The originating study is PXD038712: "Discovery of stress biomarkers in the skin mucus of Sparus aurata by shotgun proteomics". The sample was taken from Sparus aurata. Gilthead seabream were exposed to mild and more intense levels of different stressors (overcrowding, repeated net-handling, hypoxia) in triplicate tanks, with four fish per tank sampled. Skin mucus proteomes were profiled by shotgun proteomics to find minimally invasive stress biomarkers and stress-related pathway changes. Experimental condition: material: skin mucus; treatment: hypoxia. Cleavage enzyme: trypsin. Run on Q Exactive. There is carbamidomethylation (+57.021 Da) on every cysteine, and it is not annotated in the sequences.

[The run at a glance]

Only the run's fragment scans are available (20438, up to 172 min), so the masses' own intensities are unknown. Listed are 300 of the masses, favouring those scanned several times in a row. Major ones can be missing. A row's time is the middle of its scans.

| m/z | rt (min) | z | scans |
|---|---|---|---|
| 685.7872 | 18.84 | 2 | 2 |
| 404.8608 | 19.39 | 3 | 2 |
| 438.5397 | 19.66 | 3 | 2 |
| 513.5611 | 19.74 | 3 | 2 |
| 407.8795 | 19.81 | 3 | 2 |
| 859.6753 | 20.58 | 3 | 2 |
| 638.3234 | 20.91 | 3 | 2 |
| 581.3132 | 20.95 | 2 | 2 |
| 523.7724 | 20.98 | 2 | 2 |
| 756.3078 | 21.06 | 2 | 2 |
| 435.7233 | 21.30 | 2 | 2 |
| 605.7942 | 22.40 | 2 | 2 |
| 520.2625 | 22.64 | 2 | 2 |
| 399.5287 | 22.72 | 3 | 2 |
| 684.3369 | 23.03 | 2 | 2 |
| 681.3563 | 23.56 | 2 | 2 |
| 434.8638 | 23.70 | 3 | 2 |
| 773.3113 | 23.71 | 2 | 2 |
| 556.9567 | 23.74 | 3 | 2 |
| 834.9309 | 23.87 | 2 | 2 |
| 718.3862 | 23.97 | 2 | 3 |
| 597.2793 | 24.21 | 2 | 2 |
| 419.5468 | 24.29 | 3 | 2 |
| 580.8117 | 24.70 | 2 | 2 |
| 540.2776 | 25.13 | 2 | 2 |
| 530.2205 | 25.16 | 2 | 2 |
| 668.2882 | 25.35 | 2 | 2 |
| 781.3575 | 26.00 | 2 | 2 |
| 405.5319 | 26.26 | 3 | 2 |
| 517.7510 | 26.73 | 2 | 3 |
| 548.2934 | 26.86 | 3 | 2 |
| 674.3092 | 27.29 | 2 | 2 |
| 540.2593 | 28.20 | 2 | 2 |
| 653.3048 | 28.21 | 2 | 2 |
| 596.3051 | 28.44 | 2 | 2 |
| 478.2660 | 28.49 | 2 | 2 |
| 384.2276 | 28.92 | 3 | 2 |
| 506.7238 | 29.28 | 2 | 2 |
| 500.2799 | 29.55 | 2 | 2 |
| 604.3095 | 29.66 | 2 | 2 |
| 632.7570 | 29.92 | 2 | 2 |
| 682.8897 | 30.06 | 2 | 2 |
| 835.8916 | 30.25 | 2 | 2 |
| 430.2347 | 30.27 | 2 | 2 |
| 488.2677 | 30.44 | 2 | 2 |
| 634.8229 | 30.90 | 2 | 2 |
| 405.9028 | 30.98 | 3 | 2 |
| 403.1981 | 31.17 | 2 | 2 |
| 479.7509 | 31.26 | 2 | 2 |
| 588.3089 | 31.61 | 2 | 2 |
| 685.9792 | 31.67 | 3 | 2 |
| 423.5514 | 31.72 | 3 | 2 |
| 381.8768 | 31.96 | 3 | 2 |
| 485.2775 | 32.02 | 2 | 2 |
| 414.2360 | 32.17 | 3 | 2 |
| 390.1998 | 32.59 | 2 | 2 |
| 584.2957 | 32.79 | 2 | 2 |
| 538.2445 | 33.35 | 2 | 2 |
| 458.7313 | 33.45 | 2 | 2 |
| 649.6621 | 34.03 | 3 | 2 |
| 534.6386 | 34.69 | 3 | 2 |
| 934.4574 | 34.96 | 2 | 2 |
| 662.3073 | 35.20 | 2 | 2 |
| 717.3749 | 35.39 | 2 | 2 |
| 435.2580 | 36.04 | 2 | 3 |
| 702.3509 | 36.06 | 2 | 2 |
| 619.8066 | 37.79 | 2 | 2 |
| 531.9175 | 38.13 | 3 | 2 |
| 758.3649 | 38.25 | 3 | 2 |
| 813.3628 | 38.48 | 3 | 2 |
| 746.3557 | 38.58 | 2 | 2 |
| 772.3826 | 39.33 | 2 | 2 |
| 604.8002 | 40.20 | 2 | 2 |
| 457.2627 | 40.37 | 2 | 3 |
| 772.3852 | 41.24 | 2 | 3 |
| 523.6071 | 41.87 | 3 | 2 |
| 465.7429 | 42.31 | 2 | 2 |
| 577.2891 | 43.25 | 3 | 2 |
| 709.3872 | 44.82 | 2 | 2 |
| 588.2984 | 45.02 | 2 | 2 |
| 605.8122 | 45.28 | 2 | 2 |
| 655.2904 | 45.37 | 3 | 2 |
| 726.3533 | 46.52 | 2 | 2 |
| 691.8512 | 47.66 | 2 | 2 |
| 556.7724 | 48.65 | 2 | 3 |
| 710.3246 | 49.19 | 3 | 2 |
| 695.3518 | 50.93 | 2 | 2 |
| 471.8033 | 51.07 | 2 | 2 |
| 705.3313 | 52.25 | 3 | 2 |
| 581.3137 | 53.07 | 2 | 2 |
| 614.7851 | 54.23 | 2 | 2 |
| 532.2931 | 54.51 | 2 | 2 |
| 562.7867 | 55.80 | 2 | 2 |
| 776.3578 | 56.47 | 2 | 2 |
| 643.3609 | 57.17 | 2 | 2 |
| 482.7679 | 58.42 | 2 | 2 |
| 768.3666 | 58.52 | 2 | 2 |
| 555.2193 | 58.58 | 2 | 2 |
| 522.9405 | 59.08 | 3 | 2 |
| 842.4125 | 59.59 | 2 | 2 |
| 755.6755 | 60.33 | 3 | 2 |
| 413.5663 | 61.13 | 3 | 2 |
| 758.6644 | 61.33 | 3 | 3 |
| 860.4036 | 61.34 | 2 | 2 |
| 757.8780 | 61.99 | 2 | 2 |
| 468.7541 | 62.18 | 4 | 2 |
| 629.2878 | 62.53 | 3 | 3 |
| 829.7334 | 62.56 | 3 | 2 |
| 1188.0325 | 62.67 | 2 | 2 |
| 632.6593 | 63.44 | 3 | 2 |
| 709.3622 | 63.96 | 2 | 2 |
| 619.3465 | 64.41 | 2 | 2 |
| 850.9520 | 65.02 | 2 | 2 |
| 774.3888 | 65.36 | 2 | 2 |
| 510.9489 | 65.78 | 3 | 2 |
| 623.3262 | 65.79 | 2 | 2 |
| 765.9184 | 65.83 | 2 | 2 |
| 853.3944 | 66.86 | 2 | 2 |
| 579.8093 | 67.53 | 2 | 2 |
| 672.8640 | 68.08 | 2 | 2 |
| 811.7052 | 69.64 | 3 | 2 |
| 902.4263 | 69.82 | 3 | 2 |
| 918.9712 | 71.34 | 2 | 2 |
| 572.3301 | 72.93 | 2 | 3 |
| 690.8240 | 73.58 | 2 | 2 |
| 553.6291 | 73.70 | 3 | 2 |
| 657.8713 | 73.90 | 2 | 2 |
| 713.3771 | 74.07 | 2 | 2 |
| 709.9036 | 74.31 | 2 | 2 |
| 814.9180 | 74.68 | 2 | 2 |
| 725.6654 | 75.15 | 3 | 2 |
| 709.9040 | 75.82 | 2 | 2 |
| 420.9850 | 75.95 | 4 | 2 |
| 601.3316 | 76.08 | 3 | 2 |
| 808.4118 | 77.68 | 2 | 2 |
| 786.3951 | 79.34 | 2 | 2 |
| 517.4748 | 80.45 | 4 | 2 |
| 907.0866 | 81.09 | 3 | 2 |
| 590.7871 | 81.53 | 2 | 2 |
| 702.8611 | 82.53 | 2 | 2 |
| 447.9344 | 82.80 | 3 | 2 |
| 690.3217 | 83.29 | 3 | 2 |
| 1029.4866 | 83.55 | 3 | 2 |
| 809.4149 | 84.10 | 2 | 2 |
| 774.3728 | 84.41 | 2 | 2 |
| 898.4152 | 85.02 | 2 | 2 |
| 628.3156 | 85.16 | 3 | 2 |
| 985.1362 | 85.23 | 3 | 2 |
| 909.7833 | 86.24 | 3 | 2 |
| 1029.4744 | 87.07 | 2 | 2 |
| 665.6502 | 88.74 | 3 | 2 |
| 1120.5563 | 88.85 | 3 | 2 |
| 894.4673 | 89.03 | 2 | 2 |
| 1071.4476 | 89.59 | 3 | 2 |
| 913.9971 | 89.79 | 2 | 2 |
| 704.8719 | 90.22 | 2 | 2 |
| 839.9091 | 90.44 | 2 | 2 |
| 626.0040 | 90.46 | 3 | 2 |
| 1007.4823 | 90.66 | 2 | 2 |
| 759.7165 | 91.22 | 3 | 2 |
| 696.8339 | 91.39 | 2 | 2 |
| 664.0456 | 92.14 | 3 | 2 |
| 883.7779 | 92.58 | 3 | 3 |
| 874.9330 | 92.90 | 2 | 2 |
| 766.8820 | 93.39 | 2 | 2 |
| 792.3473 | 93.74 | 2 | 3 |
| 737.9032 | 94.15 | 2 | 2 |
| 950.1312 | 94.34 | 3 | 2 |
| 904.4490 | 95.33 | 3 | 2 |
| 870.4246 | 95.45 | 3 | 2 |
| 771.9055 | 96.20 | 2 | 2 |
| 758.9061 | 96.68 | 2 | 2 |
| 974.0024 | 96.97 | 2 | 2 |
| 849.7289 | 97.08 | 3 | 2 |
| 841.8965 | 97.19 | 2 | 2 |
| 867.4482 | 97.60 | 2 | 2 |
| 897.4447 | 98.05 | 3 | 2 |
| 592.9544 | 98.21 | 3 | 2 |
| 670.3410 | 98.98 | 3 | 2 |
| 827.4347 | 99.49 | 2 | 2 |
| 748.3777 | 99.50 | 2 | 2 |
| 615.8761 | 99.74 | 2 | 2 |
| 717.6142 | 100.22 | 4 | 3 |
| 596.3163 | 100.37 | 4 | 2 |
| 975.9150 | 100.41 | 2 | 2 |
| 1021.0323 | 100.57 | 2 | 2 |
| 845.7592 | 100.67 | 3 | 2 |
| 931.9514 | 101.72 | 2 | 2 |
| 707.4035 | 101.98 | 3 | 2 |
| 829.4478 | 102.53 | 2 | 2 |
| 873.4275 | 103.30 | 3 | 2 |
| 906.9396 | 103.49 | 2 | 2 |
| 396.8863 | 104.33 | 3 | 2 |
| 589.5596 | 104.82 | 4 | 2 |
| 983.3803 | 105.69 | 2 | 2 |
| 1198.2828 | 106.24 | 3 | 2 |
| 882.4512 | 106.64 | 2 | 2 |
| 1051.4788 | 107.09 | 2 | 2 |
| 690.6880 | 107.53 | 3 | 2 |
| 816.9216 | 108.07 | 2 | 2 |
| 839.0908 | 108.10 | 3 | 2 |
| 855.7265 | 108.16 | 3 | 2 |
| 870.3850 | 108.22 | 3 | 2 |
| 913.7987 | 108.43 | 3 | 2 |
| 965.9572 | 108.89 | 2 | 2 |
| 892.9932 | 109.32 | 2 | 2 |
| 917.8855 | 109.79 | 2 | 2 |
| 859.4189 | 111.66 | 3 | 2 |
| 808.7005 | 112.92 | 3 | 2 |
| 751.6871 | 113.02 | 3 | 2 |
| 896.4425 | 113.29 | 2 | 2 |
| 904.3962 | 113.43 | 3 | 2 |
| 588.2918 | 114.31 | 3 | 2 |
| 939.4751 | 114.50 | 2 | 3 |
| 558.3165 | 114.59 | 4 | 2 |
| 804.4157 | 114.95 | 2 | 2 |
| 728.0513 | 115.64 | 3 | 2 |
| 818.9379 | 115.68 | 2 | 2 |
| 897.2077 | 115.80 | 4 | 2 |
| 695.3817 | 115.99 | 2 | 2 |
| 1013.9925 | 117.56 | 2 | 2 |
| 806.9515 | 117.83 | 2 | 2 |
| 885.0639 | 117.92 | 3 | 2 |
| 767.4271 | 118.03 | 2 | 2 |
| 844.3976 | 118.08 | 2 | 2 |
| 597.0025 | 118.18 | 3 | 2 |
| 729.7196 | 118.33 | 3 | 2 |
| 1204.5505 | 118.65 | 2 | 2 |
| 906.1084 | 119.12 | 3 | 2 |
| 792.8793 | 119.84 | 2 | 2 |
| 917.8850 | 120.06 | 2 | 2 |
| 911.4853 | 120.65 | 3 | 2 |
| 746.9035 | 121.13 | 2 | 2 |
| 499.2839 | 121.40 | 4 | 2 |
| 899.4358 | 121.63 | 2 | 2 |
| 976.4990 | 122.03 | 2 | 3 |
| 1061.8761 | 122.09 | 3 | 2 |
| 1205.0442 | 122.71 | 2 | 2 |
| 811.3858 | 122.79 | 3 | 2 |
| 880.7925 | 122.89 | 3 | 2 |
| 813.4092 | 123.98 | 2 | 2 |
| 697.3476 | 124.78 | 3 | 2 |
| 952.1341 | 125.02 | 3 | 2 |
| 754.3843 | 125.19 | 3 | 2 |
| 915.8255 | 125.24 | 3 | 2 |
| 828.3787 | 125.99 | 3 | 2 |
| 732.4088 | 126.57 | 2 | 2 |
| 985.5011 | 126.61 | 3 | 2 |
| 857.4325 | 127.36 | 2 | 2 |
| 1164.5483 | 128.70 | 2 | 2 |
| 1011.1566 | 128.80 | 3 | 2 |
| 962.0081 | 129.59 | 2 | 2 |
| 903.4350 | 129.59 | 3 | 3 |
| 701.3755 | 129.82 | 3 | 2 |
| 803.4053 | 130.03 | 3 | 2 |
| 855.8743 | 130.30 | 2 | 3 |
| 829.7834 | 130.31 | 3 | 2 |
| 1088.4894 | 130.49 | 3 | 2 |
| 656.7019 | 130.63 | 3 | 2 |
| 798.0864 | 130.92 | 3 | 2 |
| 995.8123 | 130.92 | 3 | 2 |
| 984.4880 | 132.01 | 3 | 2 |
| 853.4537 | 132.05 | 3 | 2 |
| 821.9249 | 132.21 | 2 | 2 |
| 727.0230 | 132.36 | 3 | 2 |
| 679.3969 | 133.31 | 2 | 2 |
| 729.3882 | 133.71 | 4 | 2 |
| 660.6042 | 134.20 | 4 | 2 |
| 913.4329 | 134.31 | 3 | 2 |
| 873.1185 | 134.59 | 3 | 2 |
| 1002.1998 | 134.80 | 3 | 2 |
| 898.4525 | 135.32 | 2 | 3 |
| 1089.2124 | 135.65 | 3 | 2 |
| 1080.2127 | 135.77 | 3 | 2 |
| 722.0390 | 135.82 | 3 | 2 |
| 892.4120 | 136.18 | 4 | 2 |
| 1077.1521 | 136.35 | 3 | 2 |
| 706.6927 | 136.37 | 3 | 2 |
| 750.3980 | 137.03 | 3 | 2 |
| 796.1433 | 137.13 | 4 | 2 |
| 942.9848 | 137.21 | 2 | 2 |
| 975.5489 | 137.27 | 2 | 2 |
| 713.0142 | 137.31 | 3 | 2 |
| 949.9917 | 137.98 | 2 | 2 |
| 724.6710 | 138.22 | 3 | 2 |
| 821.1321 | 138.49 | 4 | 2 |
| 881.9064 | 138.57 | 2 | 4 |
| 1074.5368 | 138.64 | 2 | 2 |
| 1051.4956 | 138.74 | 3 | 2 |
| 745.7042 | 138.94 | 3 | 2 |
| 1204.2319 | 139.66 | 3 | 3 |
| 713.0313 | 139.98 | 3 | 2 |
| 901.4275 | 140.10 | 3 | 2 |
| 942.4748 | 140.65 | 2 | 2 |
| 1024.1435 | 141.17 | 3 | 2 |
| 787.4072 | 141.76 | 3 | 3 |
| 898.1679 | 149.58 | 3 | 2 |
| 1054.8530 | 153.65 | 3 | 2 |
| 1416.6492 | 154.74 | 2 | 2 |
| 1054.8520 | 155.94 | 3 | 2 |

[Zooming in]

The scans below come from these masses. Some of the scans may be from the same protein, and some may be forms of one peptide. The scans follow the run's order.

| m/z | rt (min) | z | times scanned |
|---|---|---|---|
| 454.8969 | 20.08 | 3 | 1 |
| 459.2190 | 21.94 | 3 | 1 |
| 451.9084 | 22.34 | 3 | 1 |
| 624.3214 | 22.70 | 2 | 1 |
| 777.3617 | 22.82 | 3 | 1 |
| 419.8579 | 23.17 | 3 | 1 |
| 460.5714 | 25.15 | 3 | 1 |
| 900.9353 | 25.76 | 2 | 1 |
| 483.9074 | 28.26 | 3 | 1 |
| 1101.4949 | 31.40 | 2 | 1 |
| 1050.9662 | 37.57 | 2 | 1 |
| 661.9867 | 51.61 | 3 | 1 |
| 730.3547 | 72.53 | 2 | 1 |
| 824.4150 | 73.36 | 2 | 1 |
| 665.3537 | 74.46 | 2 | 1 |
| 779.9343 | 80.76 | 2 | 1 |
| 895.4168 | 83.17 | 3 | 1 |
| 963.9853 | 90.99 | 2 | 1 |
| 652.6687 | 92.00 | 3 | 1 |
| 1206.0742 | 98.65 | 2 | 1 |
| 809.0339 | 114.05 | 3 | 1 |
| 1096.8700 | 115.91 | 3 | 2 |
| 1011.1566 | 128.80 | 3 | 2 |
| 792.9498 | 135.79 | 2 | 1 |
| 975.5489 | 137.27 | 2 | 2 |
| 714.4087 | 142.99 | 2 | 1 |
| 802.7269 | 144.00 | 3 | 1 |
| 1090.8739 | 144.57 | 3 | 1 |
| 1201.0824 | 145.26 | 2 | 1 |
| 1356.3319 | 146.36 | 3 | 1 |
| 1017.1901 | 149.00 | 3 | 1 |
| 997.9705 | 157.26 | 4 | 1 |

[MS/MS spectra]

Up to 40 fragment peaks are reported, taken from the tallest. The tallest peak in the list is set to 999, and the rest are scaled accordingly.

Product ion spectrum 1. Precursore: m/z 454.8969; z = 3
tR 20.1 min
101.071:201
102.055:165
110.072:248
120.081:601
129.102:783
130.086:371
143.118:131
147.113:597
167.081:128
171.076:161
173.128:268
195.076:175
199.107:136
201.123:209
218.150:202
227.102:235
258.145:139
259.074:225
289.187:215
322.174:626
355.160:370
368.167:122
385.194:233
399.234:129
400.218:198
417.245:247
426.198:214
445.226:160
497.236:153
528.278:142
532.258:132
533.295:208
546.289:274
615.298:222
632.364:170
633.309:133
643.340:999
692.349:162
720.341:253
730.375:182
Matched peaks: y1 = 147.113, y2 = 218.150, y3 = 289.187, y4 = 417.245, y5 = 546.289, y6 = 643.340, y6++ = 322.174, y7 = 730.375, b3 = 385.194, b4 = 532.258, b5 = 633.309, b6 = 720.341, y1-H2O = 129.102, y1-NH3 = 130.086, y2-NH3 = 201.123, y4-H2O = 399.234, y4-NH3 = 400.218, y5-H2O = 528.278, b3-NH3 = 368.167, b5-H2O = 615.298, a6 = 692.349, internal PE-CO = 199.107, internal PE = 227.102, internal PEQ = 355.160, internal PEQA = 426.198, internal PEQAA = 497.236, imm. Q = 101.071, imm. E = 102.055, imm. F = 120.081
Ranking:
#1 NNRFTSPEQAAK: 99%

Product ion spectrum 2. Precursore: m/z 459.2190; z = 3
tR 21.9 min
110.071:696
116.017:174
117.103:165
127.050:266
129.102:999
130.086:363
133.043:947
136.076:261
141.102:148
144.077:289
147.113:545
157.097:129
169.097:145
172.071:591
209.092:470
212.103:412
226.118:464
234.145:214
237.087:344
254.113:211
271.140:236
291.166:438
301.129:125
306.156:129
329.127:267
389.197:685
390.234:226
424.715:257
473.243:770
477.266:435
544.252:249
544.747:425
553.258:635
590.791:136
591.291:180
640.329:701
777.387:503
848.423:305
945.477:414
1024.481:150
Matched peaks: y1 = 147.113, y2 = 234.145, y3 = 291.166, y4 = 390.234, y5 = 477.266, y6 = 640.329, y7 = 777.387, y7++ = 389.197, y8 = 848.423, y8++ = 424.715, y9 = 945.477, y9++ = 473.243, y10++ = 553.258, b2 = 172.071, b3 = 271.140, y1-H2O = 129.102, y1-NH3 = 130.086, y10-H2O++ = 544.252, y10-NH3++ = 544.747, b3-NH3 = 254.113, a2 = 144.077, internal PA-CO = 141.102, internal GV = 157.097, internal PA = 169.097, internal HY = 301.129, internal PAH = 306.156, internal CPA = 329.127, imm. H = 110.071, imm. C(cam) = 133.043, imm. Y = 136.076
Ranking:
#1 NGVCPAHYSVGSK: 99%

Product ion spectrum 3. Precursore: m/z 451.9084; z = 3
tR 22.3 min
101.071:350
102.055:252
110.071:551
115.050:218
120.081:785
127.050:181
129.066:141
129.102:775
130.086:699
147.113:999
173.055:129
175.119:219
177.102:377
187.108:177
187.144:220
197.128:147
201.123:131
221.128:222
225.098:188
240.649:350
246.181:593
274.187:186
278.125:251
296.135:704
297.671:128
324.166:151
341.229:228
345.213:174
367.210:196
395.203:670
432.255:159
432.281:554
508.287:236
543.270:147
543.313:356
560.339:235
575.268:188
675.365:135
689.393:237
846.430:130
Matched peaks: y1 = 147.113, y2 = 246.181, y4 = 432.281, y5 = 560.339, y6 = 675.365, y9 = 846.430, b3 = 296.135, b4 = 395.203, b5 = 508.287, y1-H2O = 129.102, y1-NH3 = 130.086, y5-NH3 = 543.313, b3-H2O = 278.125, a4 = 367.210, internal GG = 115.050, internal GD = 173.055, internal SV = 187.108, internal SH = 225.098, internal SHV = 324.166, imm. Q = 101.071, imm. H = 110.071
Ranking:
#1 ASHVIGGGDQSVVK: 99%

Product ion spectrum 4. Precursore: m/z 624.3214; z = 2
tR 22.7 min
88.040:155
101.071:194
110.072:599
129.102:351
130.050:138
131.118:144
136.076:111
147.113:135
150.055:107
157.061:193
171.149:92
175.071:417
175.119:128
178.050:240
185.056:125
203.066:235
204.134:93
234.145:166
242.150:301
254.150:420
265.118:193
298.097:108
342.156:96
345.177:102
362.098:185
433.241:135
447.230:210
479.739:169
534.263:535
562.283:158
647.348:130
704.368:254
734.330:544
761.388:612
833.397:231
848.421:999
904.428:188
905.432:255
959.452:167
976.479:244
Matched peaks: y1 = 175.119, y4 = 447.230, y5 = 534.263, y6 = 647.348, y7 = 704.368, y8 = 761.388, y9 = 848.421, y10 = 976.479, y10-NH3 = 959.452, y10-H2O++ = 479.739, b3-H2O = 254.150, internal LSGS = 345.177, imm. Q = 101.071
Ranking:
#1 GTLQSGGLSGSQR: 99%

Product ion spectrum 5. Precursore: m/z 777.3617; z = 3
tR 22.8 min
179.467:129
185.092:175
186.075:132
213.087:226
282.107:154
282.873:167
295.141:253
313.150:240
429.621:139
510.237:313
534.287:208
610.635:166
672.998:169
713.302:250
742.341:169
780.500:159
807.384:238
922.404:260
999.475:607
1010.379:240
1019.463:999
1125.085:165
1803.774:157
Matched peaks: y6 = 534.287, y9 = 807.384, y10 = 922.404, y11 = 1019.463, y11++ = 510.237, b9 = 999.475, internal PS = 185.092, internal DP = 213.087, internal PQS-H2O = 295.141, internal PQS = 313.150
Ranking:
#1 KEPQSNSLDPSQPDGTDSGTAAK: 60%

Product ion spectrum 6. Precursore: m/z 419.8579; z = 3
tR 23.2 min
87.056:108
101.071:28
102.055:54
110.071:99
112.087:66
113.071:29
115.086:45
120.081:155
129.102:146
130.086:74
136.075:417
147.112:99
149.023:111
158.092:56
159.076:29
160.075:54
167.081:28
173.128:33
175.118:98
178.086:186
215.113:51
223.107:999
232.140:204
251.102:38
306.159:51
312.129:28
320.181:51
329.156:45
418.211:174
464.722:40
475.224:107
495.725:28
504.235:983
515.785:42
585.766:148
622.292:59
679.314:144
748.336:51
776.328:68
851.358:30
Matched peaks: y1 = 175.118, y2 = 232.140, y5 = 475.224, y6 = 622.292, y7 = 679.314, y10++ = 504.235, y11++ = 585.766, b2 = 251.102, y1-NH3 = 158.092, y2-NH3 = 215.113, y10-NH3++ = 495.725, a2 = 223.107, internal GDR = 329.156, imm. E = 102.055, imm. R-NH3 = 112.087, imm. F = 120.081, imm. Y = 136.075
Ranking:
#1 SYGDRGFGGEGR: 99%

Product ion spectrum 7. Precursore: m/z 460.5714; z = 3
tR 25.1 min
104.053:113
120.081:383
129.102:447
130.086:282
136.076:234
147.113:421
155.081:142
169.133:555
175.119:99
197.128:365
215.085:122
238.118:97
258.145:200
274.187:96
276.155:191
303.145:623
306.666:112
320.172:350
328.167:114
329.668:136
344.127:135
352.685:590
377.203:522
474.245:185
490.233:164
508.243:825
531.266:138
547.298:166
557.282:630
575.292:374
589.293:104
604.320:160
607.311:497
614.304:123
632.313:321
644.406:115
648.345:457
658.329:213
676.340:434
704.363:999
Matched peaks: y1 = 147.113, y2 = 276.155, y3 = 377.203, y4 = 508.243, y5 = 607.311, y6 = 704.363, y6++ = 352.685, b2 = 320.172, b4 = 474.245, b5 = 575.292, b6 = 676.340, y1-H2O = 129.102, y1-NH3 = 130.086, y2-H2O = 258.145, y4-H2O = 490.233, b2-NH3 = 303.145, b5-H2O = 557.282, b6-H2O = 658.329, b6-H2O++ = 329.668, a5 = 547.298, a6 = 648.345, internal PG = 155.081, internal PV-CO = 169.133, internal PV = 197.128, internal PVM = 328.167, imm. M = 104.053, imm. Y = 136.076
Ranking:
#1 YRPGTTPVMTEK: 99%

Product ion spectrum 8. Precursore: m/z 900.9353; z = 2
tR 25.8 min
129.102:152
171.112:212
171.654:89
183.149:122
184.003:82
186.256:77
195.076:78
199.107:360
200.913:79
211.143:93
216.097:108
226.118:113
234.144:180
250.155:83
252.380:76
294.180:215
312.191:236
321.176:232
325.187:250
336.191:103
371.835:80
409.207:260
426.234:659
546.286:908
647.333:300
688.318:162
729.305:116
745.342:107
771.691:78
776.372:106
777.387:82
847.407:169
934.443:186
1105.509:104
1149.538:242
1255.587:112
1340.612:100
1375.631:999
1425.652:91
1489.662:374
Matched peaks: y2 = 234.144, y14 = 1375.631, y14++ = 688.318, y15 = 1489.662, y15++ = 745.342, b2 = 199.107, b3 = 312.191, b4 = 426.234, y1-H2O = 129.102, b3-H2O = 294.180, b4-NH3 = 409.207, a2 = 171.112, internal PL-CO = 183.149, internal PL = 211.143, internal PLN = 325.187
Ranking:
#1 TPLNEGVDPASTQGAESK: 60%

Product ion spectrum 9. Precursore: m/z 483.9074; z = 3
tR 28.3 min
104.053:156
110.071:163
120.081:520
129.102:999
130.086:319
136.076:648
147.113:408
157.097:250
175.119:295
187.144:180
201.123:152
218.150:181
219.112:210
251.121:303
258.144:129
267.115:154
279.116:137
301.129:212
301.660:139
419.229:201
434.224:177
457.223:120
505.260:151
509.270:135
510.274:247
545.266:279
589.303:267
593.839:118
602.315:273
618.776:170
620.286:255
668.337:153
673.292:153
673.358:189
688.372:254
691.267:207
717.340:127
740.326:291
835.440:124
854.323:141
Matched peaks: y1 = 147.113, y4 = 434.224, y5 = 505.260, y6 = 602.315, y6++ = 301.660, y7 = 717.340, b4 = 457.223, b5 = 620.286, y1-H2O = 129.102, y1-NH3 = 130.086, y2-H2O = 258.144, imm. Y = 136.076
Ranking:
#1 KPACYLDPATGEK: 99%

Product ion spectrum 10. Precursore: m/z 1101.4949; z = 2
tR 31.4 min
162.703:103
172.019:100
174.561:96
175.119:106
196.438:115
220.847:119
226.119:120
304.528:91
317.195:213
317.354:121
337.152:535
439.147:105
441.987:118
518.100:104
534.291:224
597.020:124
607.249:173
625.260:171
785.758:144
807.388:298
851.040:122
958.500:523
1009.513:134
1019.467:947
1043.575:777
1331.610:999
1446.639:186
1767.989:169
Matched peaks: y6 = 534.291, y9 = 807.388, y11 = 1019.467, y14 = 1331.610, y15 = 1446.639, b3-H2O = 337.152, b6-H2O = 625.260, internal PQ = 226.119
Ranking:
#1 EPQSNSLDPSQPDGTDSGTAAK: 60%

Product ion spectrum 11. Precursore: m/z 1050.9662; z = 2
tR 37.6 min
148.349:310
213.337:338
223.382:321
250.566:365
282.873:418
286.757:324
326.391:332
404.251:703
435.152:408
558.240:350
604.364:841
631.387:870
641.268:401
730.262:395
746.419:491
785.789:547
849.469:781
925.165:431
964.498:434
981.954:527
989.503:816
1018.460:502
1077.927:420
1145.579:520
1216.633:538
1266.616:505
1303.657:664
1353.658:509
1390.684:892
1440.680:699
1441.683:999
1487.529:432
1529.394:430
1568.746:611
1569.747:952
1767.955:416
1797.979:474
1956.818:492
Matched peaks: y4 = 404.251, y6 = 604.364, y9 = 849.469, y10 = 964.498, y13 = 1266.616, y14 = 1353.658, y15 = 1440.680, y17 = 1568.746, b9-H2O = 730.262, y15 13C = 1441.683, y17 13C = 1569.747
Ranking:
#1 SGSDGEGASSSQSDSSASLGSLK: 90%

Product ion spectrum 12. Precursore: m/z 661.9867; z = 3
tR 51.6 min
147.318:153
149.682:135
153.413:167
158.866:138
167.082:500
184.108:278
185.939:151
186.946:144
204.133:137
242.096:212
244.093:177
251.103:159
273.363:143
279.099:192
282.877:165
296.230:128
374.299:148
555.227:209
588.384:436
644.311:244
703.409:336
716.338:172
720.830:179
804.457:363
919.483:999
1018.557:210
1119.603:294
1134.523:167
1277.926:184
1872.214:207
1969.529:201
Matched peaks: y5 = 588.384, y6 = 703.409, y7 = 804.457, y8 = 919.483, y9 = 1018.557, y10 = 1119.603, b2-H2O = 242.096
Ranking:
#1 QMYDQAQTVDTDALRTK: 90%

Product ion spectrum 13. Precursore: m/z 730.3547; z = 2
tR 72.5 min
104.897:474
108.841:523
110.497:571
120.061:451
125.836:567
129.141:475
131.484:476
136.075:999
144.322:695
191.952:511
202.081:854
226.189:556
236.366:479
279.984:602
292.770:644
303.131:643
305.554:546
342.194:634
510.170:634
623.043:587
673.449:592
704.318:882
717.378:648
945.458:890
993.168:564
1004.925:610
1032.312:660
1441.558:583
Matched peaks: y6 = 704.318, y8 = 945.458, b2 = 202.081
Ranking:
#1 NSLEAQIAEAEER: 90%

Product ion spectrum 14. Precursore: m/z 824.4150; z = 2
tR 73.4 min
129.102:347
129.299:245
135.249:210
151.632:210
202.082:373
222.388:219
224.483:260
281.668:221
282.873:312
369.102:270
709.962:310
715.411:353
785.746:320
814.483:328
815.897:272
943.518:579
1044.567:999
Matched peaks: y6 = 715.411, y7 = 814.483, y8 = 943.518, y9 = 1044.567, b2 = 202.082, y1-H2O = 129.102, precursor-NH3++ = 815.897
Ranking:
#1 SNDSSLTEVNLNNIK: 90%

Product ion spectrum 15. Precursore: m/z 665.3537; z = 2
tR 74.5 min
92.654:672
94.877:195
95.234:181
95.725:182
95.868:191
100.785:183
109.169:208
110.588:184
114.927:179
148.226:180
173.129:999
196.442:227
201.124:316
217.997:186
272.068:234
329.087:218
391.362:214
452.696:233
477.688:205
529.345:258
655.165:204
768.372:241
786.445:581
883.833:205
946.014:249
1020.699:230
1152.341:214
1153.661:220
Matched peaks: y4 = 529.345, y7 = 786.445, b2 = 201.124, a2 = 173.129
Ranking:
#1 TVDEVAADIQLR: 90%

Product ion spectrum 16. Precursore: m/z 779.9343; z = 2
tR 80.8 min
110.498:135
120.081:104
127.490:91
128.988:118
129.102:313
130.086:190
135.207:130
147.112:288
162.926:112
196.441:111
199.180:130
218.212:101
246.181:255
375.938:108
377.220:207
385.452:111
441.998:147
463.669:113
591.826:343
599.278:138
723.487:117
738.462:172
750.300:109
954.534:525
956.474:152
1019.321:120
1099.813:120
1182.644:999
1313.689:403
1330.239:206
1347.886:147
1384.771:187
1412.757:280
Matched peaks: y1 = 147.112, y2 = 246.181, y3 = 377.220, b6 = 738.462, b8 = 954.534, b10 = 1182.644, b10++ = 591.826, b11 = 1313.689, b12 = 1412.757, y1-H2O = 129.102, y1-NH3 = 130.086, a2 = 199.180
Ranking:
#1 LINRLQSEIDMVK: 90%

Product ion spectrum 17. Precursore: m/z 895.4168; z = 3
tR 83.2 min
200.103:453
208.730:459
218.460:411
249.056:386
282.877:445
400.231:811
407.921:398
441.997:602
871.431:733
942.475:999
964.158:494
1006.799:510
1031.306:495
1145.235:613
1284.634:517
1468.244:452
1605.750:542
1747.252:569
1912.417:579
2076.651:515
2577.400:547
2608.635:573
Matched peaks: y3 = 400.231, y7 = 871.431, y8 = 942.475, y12 = 1284.634, internal AAG = 200.103
Ranking:
#1 SDNVSLPDDDASLAAGDVANQTQPQR: 60%

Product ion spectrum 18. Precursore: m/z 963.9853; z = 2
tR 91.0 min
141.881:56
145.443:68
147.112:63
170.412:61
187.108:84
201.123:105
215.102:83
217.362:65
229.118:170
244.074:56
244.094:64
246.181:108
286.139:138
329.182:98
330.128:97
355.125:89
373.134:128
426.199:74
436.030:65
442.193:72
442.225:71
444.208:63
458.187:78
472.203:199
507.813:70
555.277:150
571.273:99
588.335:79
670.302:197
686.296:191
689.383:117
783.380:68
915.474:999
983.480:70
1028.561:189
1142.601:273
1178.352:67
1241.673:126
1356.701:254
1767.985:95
Matched peaks: y1 = 147.112, y2 = 246.181, y5 = 588.335, y6 = 689.383, y8 = 915.474, y9 = 1028.561, y10 = 1142.601, y11 = 1241.673, y12 = 1356.701, b2 = 229.118, b3 = 286.139, b5 = 472.203, b6 = 571.273, b7 = 686.296, a2 = 201.123, a5 = 444.208, internal DV-CO = 187.108, internal DV = 215.102, internal GAD = 244.094, internal TNI = 329.182, internal DVD = 330.128, internal EGAD = 373.134, internal PETN = 442.193, internal DVNL = 442.225, internal PETNI = 555.277, internal PETNID = 670.302
Ranking:
#1 VEGADVDVNLPETNIDVK: 75%

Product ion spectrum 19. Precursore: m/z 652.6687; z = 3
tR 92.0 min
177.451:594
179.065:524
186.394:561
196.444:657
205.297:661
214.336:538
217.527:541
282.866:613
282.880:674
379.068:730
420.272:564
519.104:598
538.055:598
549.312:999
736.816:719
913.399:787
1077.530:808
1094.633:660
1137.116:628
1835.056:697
Matched peaks: y7 = 913.399, b5 = 549.312
Ranking:
#1 LHAVQPIGNICFCTGIR: 60%

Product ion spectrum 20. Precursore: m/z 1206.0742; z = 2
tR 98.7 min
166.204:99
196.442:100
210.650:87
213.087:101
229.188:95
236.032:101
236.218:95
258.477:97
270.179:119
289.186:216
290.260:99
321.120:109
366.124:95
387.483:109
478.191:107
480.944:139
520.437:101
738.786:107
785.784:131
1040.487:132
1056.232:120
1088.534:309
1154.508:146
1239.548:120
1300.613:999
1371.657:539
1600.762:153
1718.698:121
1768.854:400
Matched peaks: y3 = 289.186, y9 = 1088.534, y11 = 1300.613, y12 = 1371.657, y14 = 1600.762, y16 = 1768.854, b3 = 270.179, b10 = 1040.487, internal PD = 213.087
Ranking:
#1 LGVEDEPATQAPDWNEELQAAK: 90%

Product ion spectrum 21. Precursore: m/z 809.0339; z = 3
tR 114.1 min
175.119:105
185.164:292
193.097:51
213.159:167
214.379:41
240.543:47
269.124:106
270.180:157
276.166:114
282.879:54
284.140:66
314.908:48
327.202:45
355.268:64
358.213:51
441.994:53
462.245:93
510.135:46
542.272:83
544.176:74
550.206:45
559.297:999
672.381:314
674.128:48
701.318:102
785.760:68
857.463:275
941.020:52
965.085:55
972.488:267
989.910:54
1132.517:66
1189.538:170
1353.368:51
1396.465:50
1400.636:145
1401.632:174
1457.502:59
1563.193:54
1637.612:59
Matched peaks: no ion series assigned
Ranking: unknown

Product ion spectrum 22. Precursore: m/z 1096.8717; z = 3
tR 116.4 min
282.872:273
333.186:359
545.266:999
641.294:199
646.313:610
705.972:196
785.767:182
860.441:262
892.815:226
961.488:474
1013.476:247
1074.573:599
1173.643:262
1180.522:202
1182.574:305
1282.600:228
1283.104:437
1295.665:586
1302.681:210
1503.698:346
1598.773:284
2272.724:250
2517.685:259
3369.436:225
Matched peaks: y3 = 333.186, y5 = 545.266, y6 = 646.313, y8 = 860.441, y9 = 961.488, y10 = 1074.573, y11 = 1173.643, y12 = 1302.681, b11 = 1182.574, b12 = 1295.665, b15 = 1598.773
Ranking:
#1 TRSNPENNVGLITMANNCEVLTTLTPDTGR: 90%

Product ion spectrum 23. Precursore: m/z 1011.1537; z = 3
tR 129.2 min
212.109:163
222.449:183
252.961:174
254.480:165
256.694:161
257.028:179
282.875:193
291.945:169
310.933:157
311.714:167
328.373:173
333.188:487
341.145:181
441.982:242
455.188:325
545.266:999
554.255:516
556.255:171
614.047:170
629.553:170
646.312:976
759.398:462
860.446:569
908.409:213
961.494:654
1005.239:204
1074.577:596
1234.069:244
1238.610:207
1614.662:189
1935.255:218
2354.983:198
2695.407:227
Compared with scan 22, this peptide measures about 257.15 Da lighter. The peaks in common include scan 22's y3, y5, y6, y8, y9 and y10.
Matched peaks: y3 = 333.188, y5 = 545.266, y6 = 646.312, y7 = 759.398, y8 = 860.446, y9 = 961.494, y10 = 1074.577, b9-NH3 = 908.409, internal NPE = 341.145, internal NPEN = 455.188, internal PENNV = 554.255
Ranking:
#1 SNPENNVGLITMANNCEVLTTLTPDTGR: 90%

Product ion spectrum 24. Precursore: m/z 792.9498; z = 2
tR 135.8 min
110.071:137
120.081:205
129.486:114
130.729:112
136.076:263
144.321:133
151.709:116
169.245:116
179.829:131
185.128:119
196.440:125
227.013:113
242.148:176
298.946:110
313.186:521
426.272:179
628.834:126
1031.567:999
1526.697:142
Matched peaks: y9 = 1031.567, b2 = 185.128, b3 = 313.186, b4 = 426.272, internal LQ = 242.148, imm. F = 120.081
Ranking:
#1 ALQLQPSLPLAFMR: 90%

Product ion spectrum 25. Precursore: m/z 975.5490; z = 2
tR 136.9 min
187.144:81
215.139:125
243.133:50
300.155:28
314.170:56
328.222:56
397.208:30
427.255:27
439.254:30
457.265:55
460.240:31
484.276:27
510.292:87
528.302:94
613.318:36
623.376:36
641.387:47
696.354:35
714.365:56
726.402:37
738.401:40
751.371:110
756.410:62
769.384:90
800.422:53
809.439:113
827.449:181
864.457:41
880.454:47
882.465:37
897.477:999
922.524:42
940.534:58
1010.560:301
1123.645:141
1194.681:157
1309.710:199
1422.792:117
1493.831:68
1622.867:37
Matched peaks: y4 = 460.240, y7 = 800.422, y8 = 897.477, y9 = 1010.560, y10 = 1123.645, y11 = 1194.681, y12 = 1309.710, y13 = 1422.792, y14 = 1493.831, y15 = 1622.867, b2 = 215.139, b3 = 328.222, b4 = 457.265, b5 = 528.302, b6 = 641.387, b7 = 756.410, b8 = 827.449, b9 = 940.534, y8-NH3 = 880.454, b4-H2O = 439.254, b5-H2O = 510.292, b6-H2O = 623.376, b7-H2O = 738.401, b8-H2O = 809.439, b9-H2O = 922.524, a2 = 187.144, internal LE = 243.133, internal ALD = 300.155, internal LEA = 314.170, internal LLEA = 427.255
Ranking:
#1 TLLEALDAILPPSRPTDK: 90%

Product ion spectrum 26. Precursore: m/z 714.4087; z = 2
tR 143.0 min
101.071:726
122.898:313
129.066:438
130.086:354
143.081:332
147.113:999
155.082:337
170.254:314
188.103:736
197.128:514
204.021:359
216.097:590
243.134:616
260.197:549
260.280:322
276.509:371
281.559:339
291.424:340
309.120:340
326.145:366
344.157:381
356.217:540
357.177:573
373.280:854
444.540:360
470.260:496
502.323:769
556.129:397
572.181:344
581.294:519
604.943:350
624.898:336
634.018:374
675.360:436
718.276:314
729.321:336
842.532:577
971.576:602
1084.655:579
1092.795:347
Matched peaks: y1 = 147.113, y2 = 260.197, y3 = 373.280, y4 = 502.323, y7 = 842.532, y8 = 971.576, y9 = 1084.655, b2 = 216.097, b3 = 344.157, y1-NH3 = 130.086, b3-H2O = 326.145, a2 = 188.103, internal LIE = 356.217, internal LEN = 357.177, internal LENL = 470.260, imm. Q = 101.071
Ranking:
#1 NTQLENLIELLK: 99%

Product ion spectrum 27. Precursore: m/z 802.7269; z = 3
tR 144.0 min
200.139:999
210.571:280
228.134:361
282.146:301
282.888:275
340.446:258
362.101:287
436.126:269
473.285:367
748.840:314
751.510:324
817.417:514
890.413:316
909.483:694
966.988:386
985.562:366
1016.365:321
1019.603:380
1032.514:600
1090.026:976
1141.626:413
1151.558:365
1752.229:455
Matched peaks: y4 = 473.285, y14++ = 817.417, y16++ = 909.483, y17++ = 966.988, y18++ = 1032.514, y19++ = 1090.026, b2 = 228.134, a2 = 200.139, internal DMD = 362.101
Ranking:
#1 NLDMDAIVAEVRAQYEDIANR: 90%

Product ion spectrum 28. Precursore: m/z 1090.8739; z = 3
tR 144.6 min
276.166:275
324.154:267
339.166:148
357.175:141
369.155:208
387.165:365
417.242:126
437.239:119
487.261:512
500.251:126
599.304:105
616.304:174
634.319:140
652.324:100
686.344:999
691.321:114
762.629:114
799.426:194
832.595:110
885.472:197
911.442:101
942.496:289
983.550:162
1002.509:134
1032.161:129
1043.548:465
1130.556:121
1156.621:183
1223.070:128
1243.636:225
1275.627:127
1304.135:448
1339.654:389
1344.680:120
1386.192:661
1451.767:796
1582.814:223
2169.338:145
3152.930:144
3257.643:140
Matched peaks: y5 = 487.261, y6 = 616.304, y9 = 885.472, y10 = 942.496, y11 = 1043.548, y12 = 1156.621, y25++ = 1386.192, b3 = 387.165, b4 = 500.251, b3-H2O = 369.155
Ranking:
#1 EAWLPYEAGNRFLEFQYLTGGLVEPGTGR: 90%

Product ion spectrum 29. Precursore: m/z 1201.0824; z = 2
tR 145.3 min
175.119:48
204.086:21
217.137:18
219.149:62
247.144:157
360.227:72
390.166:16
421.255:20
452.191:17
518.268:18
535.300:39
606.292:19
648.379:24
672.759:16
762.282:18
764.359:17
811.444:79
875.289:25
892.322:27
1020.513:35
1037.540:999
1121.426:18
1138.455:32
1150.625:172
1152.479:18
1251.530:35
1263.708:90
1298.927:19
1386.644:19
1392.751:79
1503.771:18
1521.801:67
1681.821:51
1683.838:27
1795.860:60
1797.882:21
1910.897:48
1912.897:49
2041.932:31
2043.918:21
Matched peaks: y1 = 175.119, y3 = 421.255, y4 = 535.300, y5 = 648.379, y6 = 811.444, y8 = 1037.540, y9 = 1150.625, y10 = 1263.708, y11 = 1392.751, y12 = 1521.801, y13 = 1681.821, y14 = 1795.860, y15 = 1910.897, y16 = 2041.932, b2 = 247.144, b3 = 360.227, b5 = 606.292, b9 = 1138.455, b10 = 1251.530, y4-NH3 = 518.268, y8-NH3 = 1020.513, y12-H2O = 1503.771, b9-NH3 = 1121.426, a2 = 219.149, internal PEY = 390.166, internal PEYLNF = 764.359
Ranking:
#1 VFIMDNCEELIPEYLNFVR: 99%

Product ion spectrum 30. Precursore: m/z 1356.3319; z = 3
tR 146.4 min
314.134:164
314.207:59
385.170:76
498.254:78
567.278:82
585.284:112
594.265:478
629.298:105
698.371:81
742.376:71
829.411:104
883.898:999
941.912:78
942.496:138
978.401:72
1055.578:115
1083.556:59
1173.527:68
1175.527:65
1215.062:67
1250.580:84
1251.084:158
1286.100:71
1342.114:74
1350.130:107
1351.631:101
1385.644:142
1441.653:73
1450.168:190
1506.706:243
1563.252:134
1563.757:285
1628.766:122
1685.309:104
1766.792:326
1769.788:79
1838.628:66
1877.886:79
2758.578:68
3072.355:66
Matched peaks: y5 = 594.265, y15 = 1766.792, y15++ = 883.898, y21++ = 1215.062, y22++ = 1250.580, y23++ = 1286.100, y24++ = 1350.130, y25++ = 1385.644, y26++ = 1450.168, y27++ = 1506.706, y28++ = 1563.252, y29++ = 1628.766, y30++ = 1685.309, b3 = 314.207, b7 = 698.371, b9 = 942.496, b10 = 1055.578, y10-NH3 = 1175.527, y26-NH3++ = 1441.653, internal SPE = 314.134, internal PESA = 385.170, internal PESAL = 498.254, internal PESALM = 629.298, y22++ 13C = 1251.084, y28++ 13C = 1563.757
Ranking:
#1 LLSPESALMLLEAQAATGYIIDPAYNERMPVDTACSR: 90%

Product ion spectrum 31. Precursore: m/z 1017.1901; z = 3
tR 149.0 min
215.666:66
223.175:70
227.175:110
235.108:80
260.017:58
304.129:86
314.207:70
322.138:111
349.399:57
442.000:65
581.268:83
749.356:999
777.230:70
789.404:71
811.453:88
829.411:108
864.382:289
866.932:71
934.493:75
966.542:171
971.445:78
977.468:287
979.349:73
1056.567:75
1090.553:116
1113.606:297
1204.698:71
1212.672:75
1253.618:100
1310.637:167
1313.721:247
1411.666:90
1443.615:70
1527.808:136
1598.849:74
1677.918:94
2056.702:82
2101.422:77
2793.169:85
Matched peaks: y4 = 581.268, y6 = 749.356, y7 = 864.382, y8 = 977.468, y9 = 1090.553, y10 = 1253.618, y11 = 1310.637, b2 = 227.175, b3 = 314.207, b8 = 811.453, internal AY = 235.108, internal TGY-H2O = 304.129, internal TGY = 322.138
Ranking:
#1 LLSPESALMLLEAQAATGYIIDPAYNER: 90%

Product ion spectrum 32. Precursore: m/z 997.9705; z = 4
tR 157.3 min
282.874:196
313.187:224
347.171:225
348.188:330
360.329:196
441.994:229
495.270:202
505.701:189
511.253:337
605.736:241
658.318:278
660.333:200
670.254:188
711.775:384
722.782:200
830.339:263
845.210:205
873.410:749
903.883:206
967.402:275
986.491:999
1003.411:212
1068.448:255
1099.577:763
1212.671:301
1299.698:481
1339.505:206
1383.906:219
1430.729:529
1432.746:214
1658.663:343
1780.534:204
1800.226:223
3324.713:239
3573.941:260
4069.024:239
Matched peaks: y3 = 348.188, y4 = 511.253, y5 = 658.318, y7 = 873.410, y8 = 986.491, y9 = 1099.577, y10 = 1212.671, y11 = 1299.698, y12 = 1430.729, b8++ = 505.701, b10++ = 605.736, b11 = 1339.505, b11++ = 670.254, b14 = 1658.663, b16++ = 967.402, b12-H2O++ = 711.775, internal IAQ = 313.187, internal AFQ = 347.171
Ranking:
#1 PEEMHQEEEAETFAFQAEIAQLMSLIINTFYSNK: 90%

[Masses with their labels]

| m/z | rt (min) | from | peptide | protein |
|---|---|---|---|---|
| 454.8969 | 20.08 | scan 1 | NNRFTSPEQAAK | HNRNPL |
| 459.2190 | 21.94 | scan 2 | NGVCPAHYSVGSK | rps19 |
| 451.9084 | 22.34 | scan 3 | ASHVIGGGDQSVVK | IFIH1 |
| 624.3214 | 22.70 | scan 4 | GTLQSGGLSGSQR | Desmoglein-2-like (A0A671UTH7) |
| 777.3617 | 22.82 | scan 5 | KEPQSNSLDPSQPDGTDSGTAAK (uncertain) | IFIH1, if the peptide is right |
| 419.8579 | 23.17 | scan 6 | SYGDRGFGGEGR | cirbpa |
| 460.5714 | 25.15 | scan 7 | YRPGTTPVMTEK | Proteasome subunit beta (A0A671XE49) |
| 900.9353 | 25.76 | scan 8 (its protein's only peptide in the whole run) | TPLNEGVDPASTQGAESK (uncertain) | BCR, if the peptide is right (rests on one peptide) |
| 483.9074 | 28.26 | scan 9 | KPACYLDPATGEK | DSP |
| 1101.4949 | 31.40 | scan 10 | EPQSNSLDPSQPDGTDSGTAAK (uncertain) | IFIH1, if the peptide is right |
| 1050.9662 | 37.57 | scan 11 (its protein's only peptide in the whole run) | SGSDGEGASSSQSDSSASLGSLK | LDLRAP1 (rests on one peptide) |
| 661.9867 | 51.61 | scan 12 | QMYDQAQTVDTDALRTK | apoa1 |
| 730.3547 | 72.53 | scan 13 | NSLEAQIAEAEER | Keratin, type II cytoskeletal 8-like (A0A671XHD7) (or a close relative) |
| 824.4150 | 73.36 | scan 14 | SNDSSLTEVNLNNIK | TMOD3 |
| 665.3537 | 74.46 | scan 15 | TVDEVAADIQLR | DSP |
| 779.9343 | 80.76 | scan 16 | LINRLQSEIDMVK | Keratin, type II cytoskeletal 8-like (A0A671XHD7) (or a close relative) |
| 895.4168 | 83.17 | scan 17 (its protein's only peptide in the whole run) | SDNVSLPDDDASLAAGDVANQTQPQR (uncertain) | DENND4C, if the peptide is right (rests on one peptide) |
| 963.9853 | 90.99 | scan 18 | VEGADVDVNLPETNIDVK (uncertain) | - |
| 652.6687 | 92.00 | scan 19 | LHAVQPIGNICFCTGIR (uncertain) | PSMD4, if the peptide is right |
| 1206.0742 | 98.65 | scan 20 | LGVEDEPATQAPDWNEELQAAK | si:ch211-166a6.5 |
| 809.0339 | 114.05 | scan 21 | unknown | - |
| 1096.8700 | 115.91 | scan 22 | TRSNPENNVGLITMANNCEVLTTLTPDTGR | PSMD4 |
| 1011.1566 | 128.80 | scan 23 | SNPENNVGLITMANNCEVLTTLTPDTGR | PSMD4 |
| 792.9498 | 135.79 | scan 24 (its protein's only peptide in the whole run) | ALQLQPSLPLAFMR | SUGT1 (rests on one peptide) |
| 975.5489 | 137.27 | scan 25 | TLLEALDAILPPSRPTDK | Elongation factor 1-alpha (A0A671YTW0) |
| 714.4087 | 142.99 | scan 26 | NTQLENLIELLK | DSP |
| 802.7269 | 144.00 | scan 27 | NLDMDAIVAEVRAQYEDIANR | Keratin, type II cytoskeletal 8-like (A0A671XHD7) (or a close relative) |
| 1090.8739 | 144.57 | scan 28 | EAWLPYEAGNRFLEFQYLTGGLVEPGTGR | DSP |
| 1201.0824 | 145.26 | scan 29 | VFIMDNCEELIPEYLNFVR | HSP90AB1 |
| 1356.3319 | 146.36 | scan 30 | LLSPESALMLLEAQAATGYIIDPAYNERMPVDTACSR | DSP |
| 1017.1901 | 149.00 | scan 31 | LLSPESALMLLEAQAATGYIIDPAYNER | DSP |
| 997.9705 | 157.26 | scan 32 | PEEMHQEEEAETFAFQAEIAQLMSLIINTFYSNK | HSP90AB1 |

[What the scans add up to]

- Scans 9, 15, 26, 28, 30 and 31: 6 peptides of Desmoplakin (DSP, A0A671Y523). These scans cover residues 409-420, 1845-1856, 1884-1920, 2010-2022 and 2562-2590 of its 2715 residues.
- Scans 13, 16 and 27: 3 peptides of Keratin, type II cytoskeletal 8-like (LOC115583920, A0A671XHD7). These scans cover residues 322-342, 382-394 and 398-410 of its 613 residues.
- Scans 22 and 23: 2 peptides of 26S proteasome non-ATPase regulatory subunit 4 (PSMD4, A0A2R2YUM6). These scans cover residues 41-70 of its 375 residues. Scan 19 may belong here too.
- Scans 29 and 32: 2 peptides of Heat shock protein 90, alpha (cytosolic), class B member 1 (HSP90AB1, A0A671UEE4). These scans cover residues 55-88 and 417-435 of its 782 residues.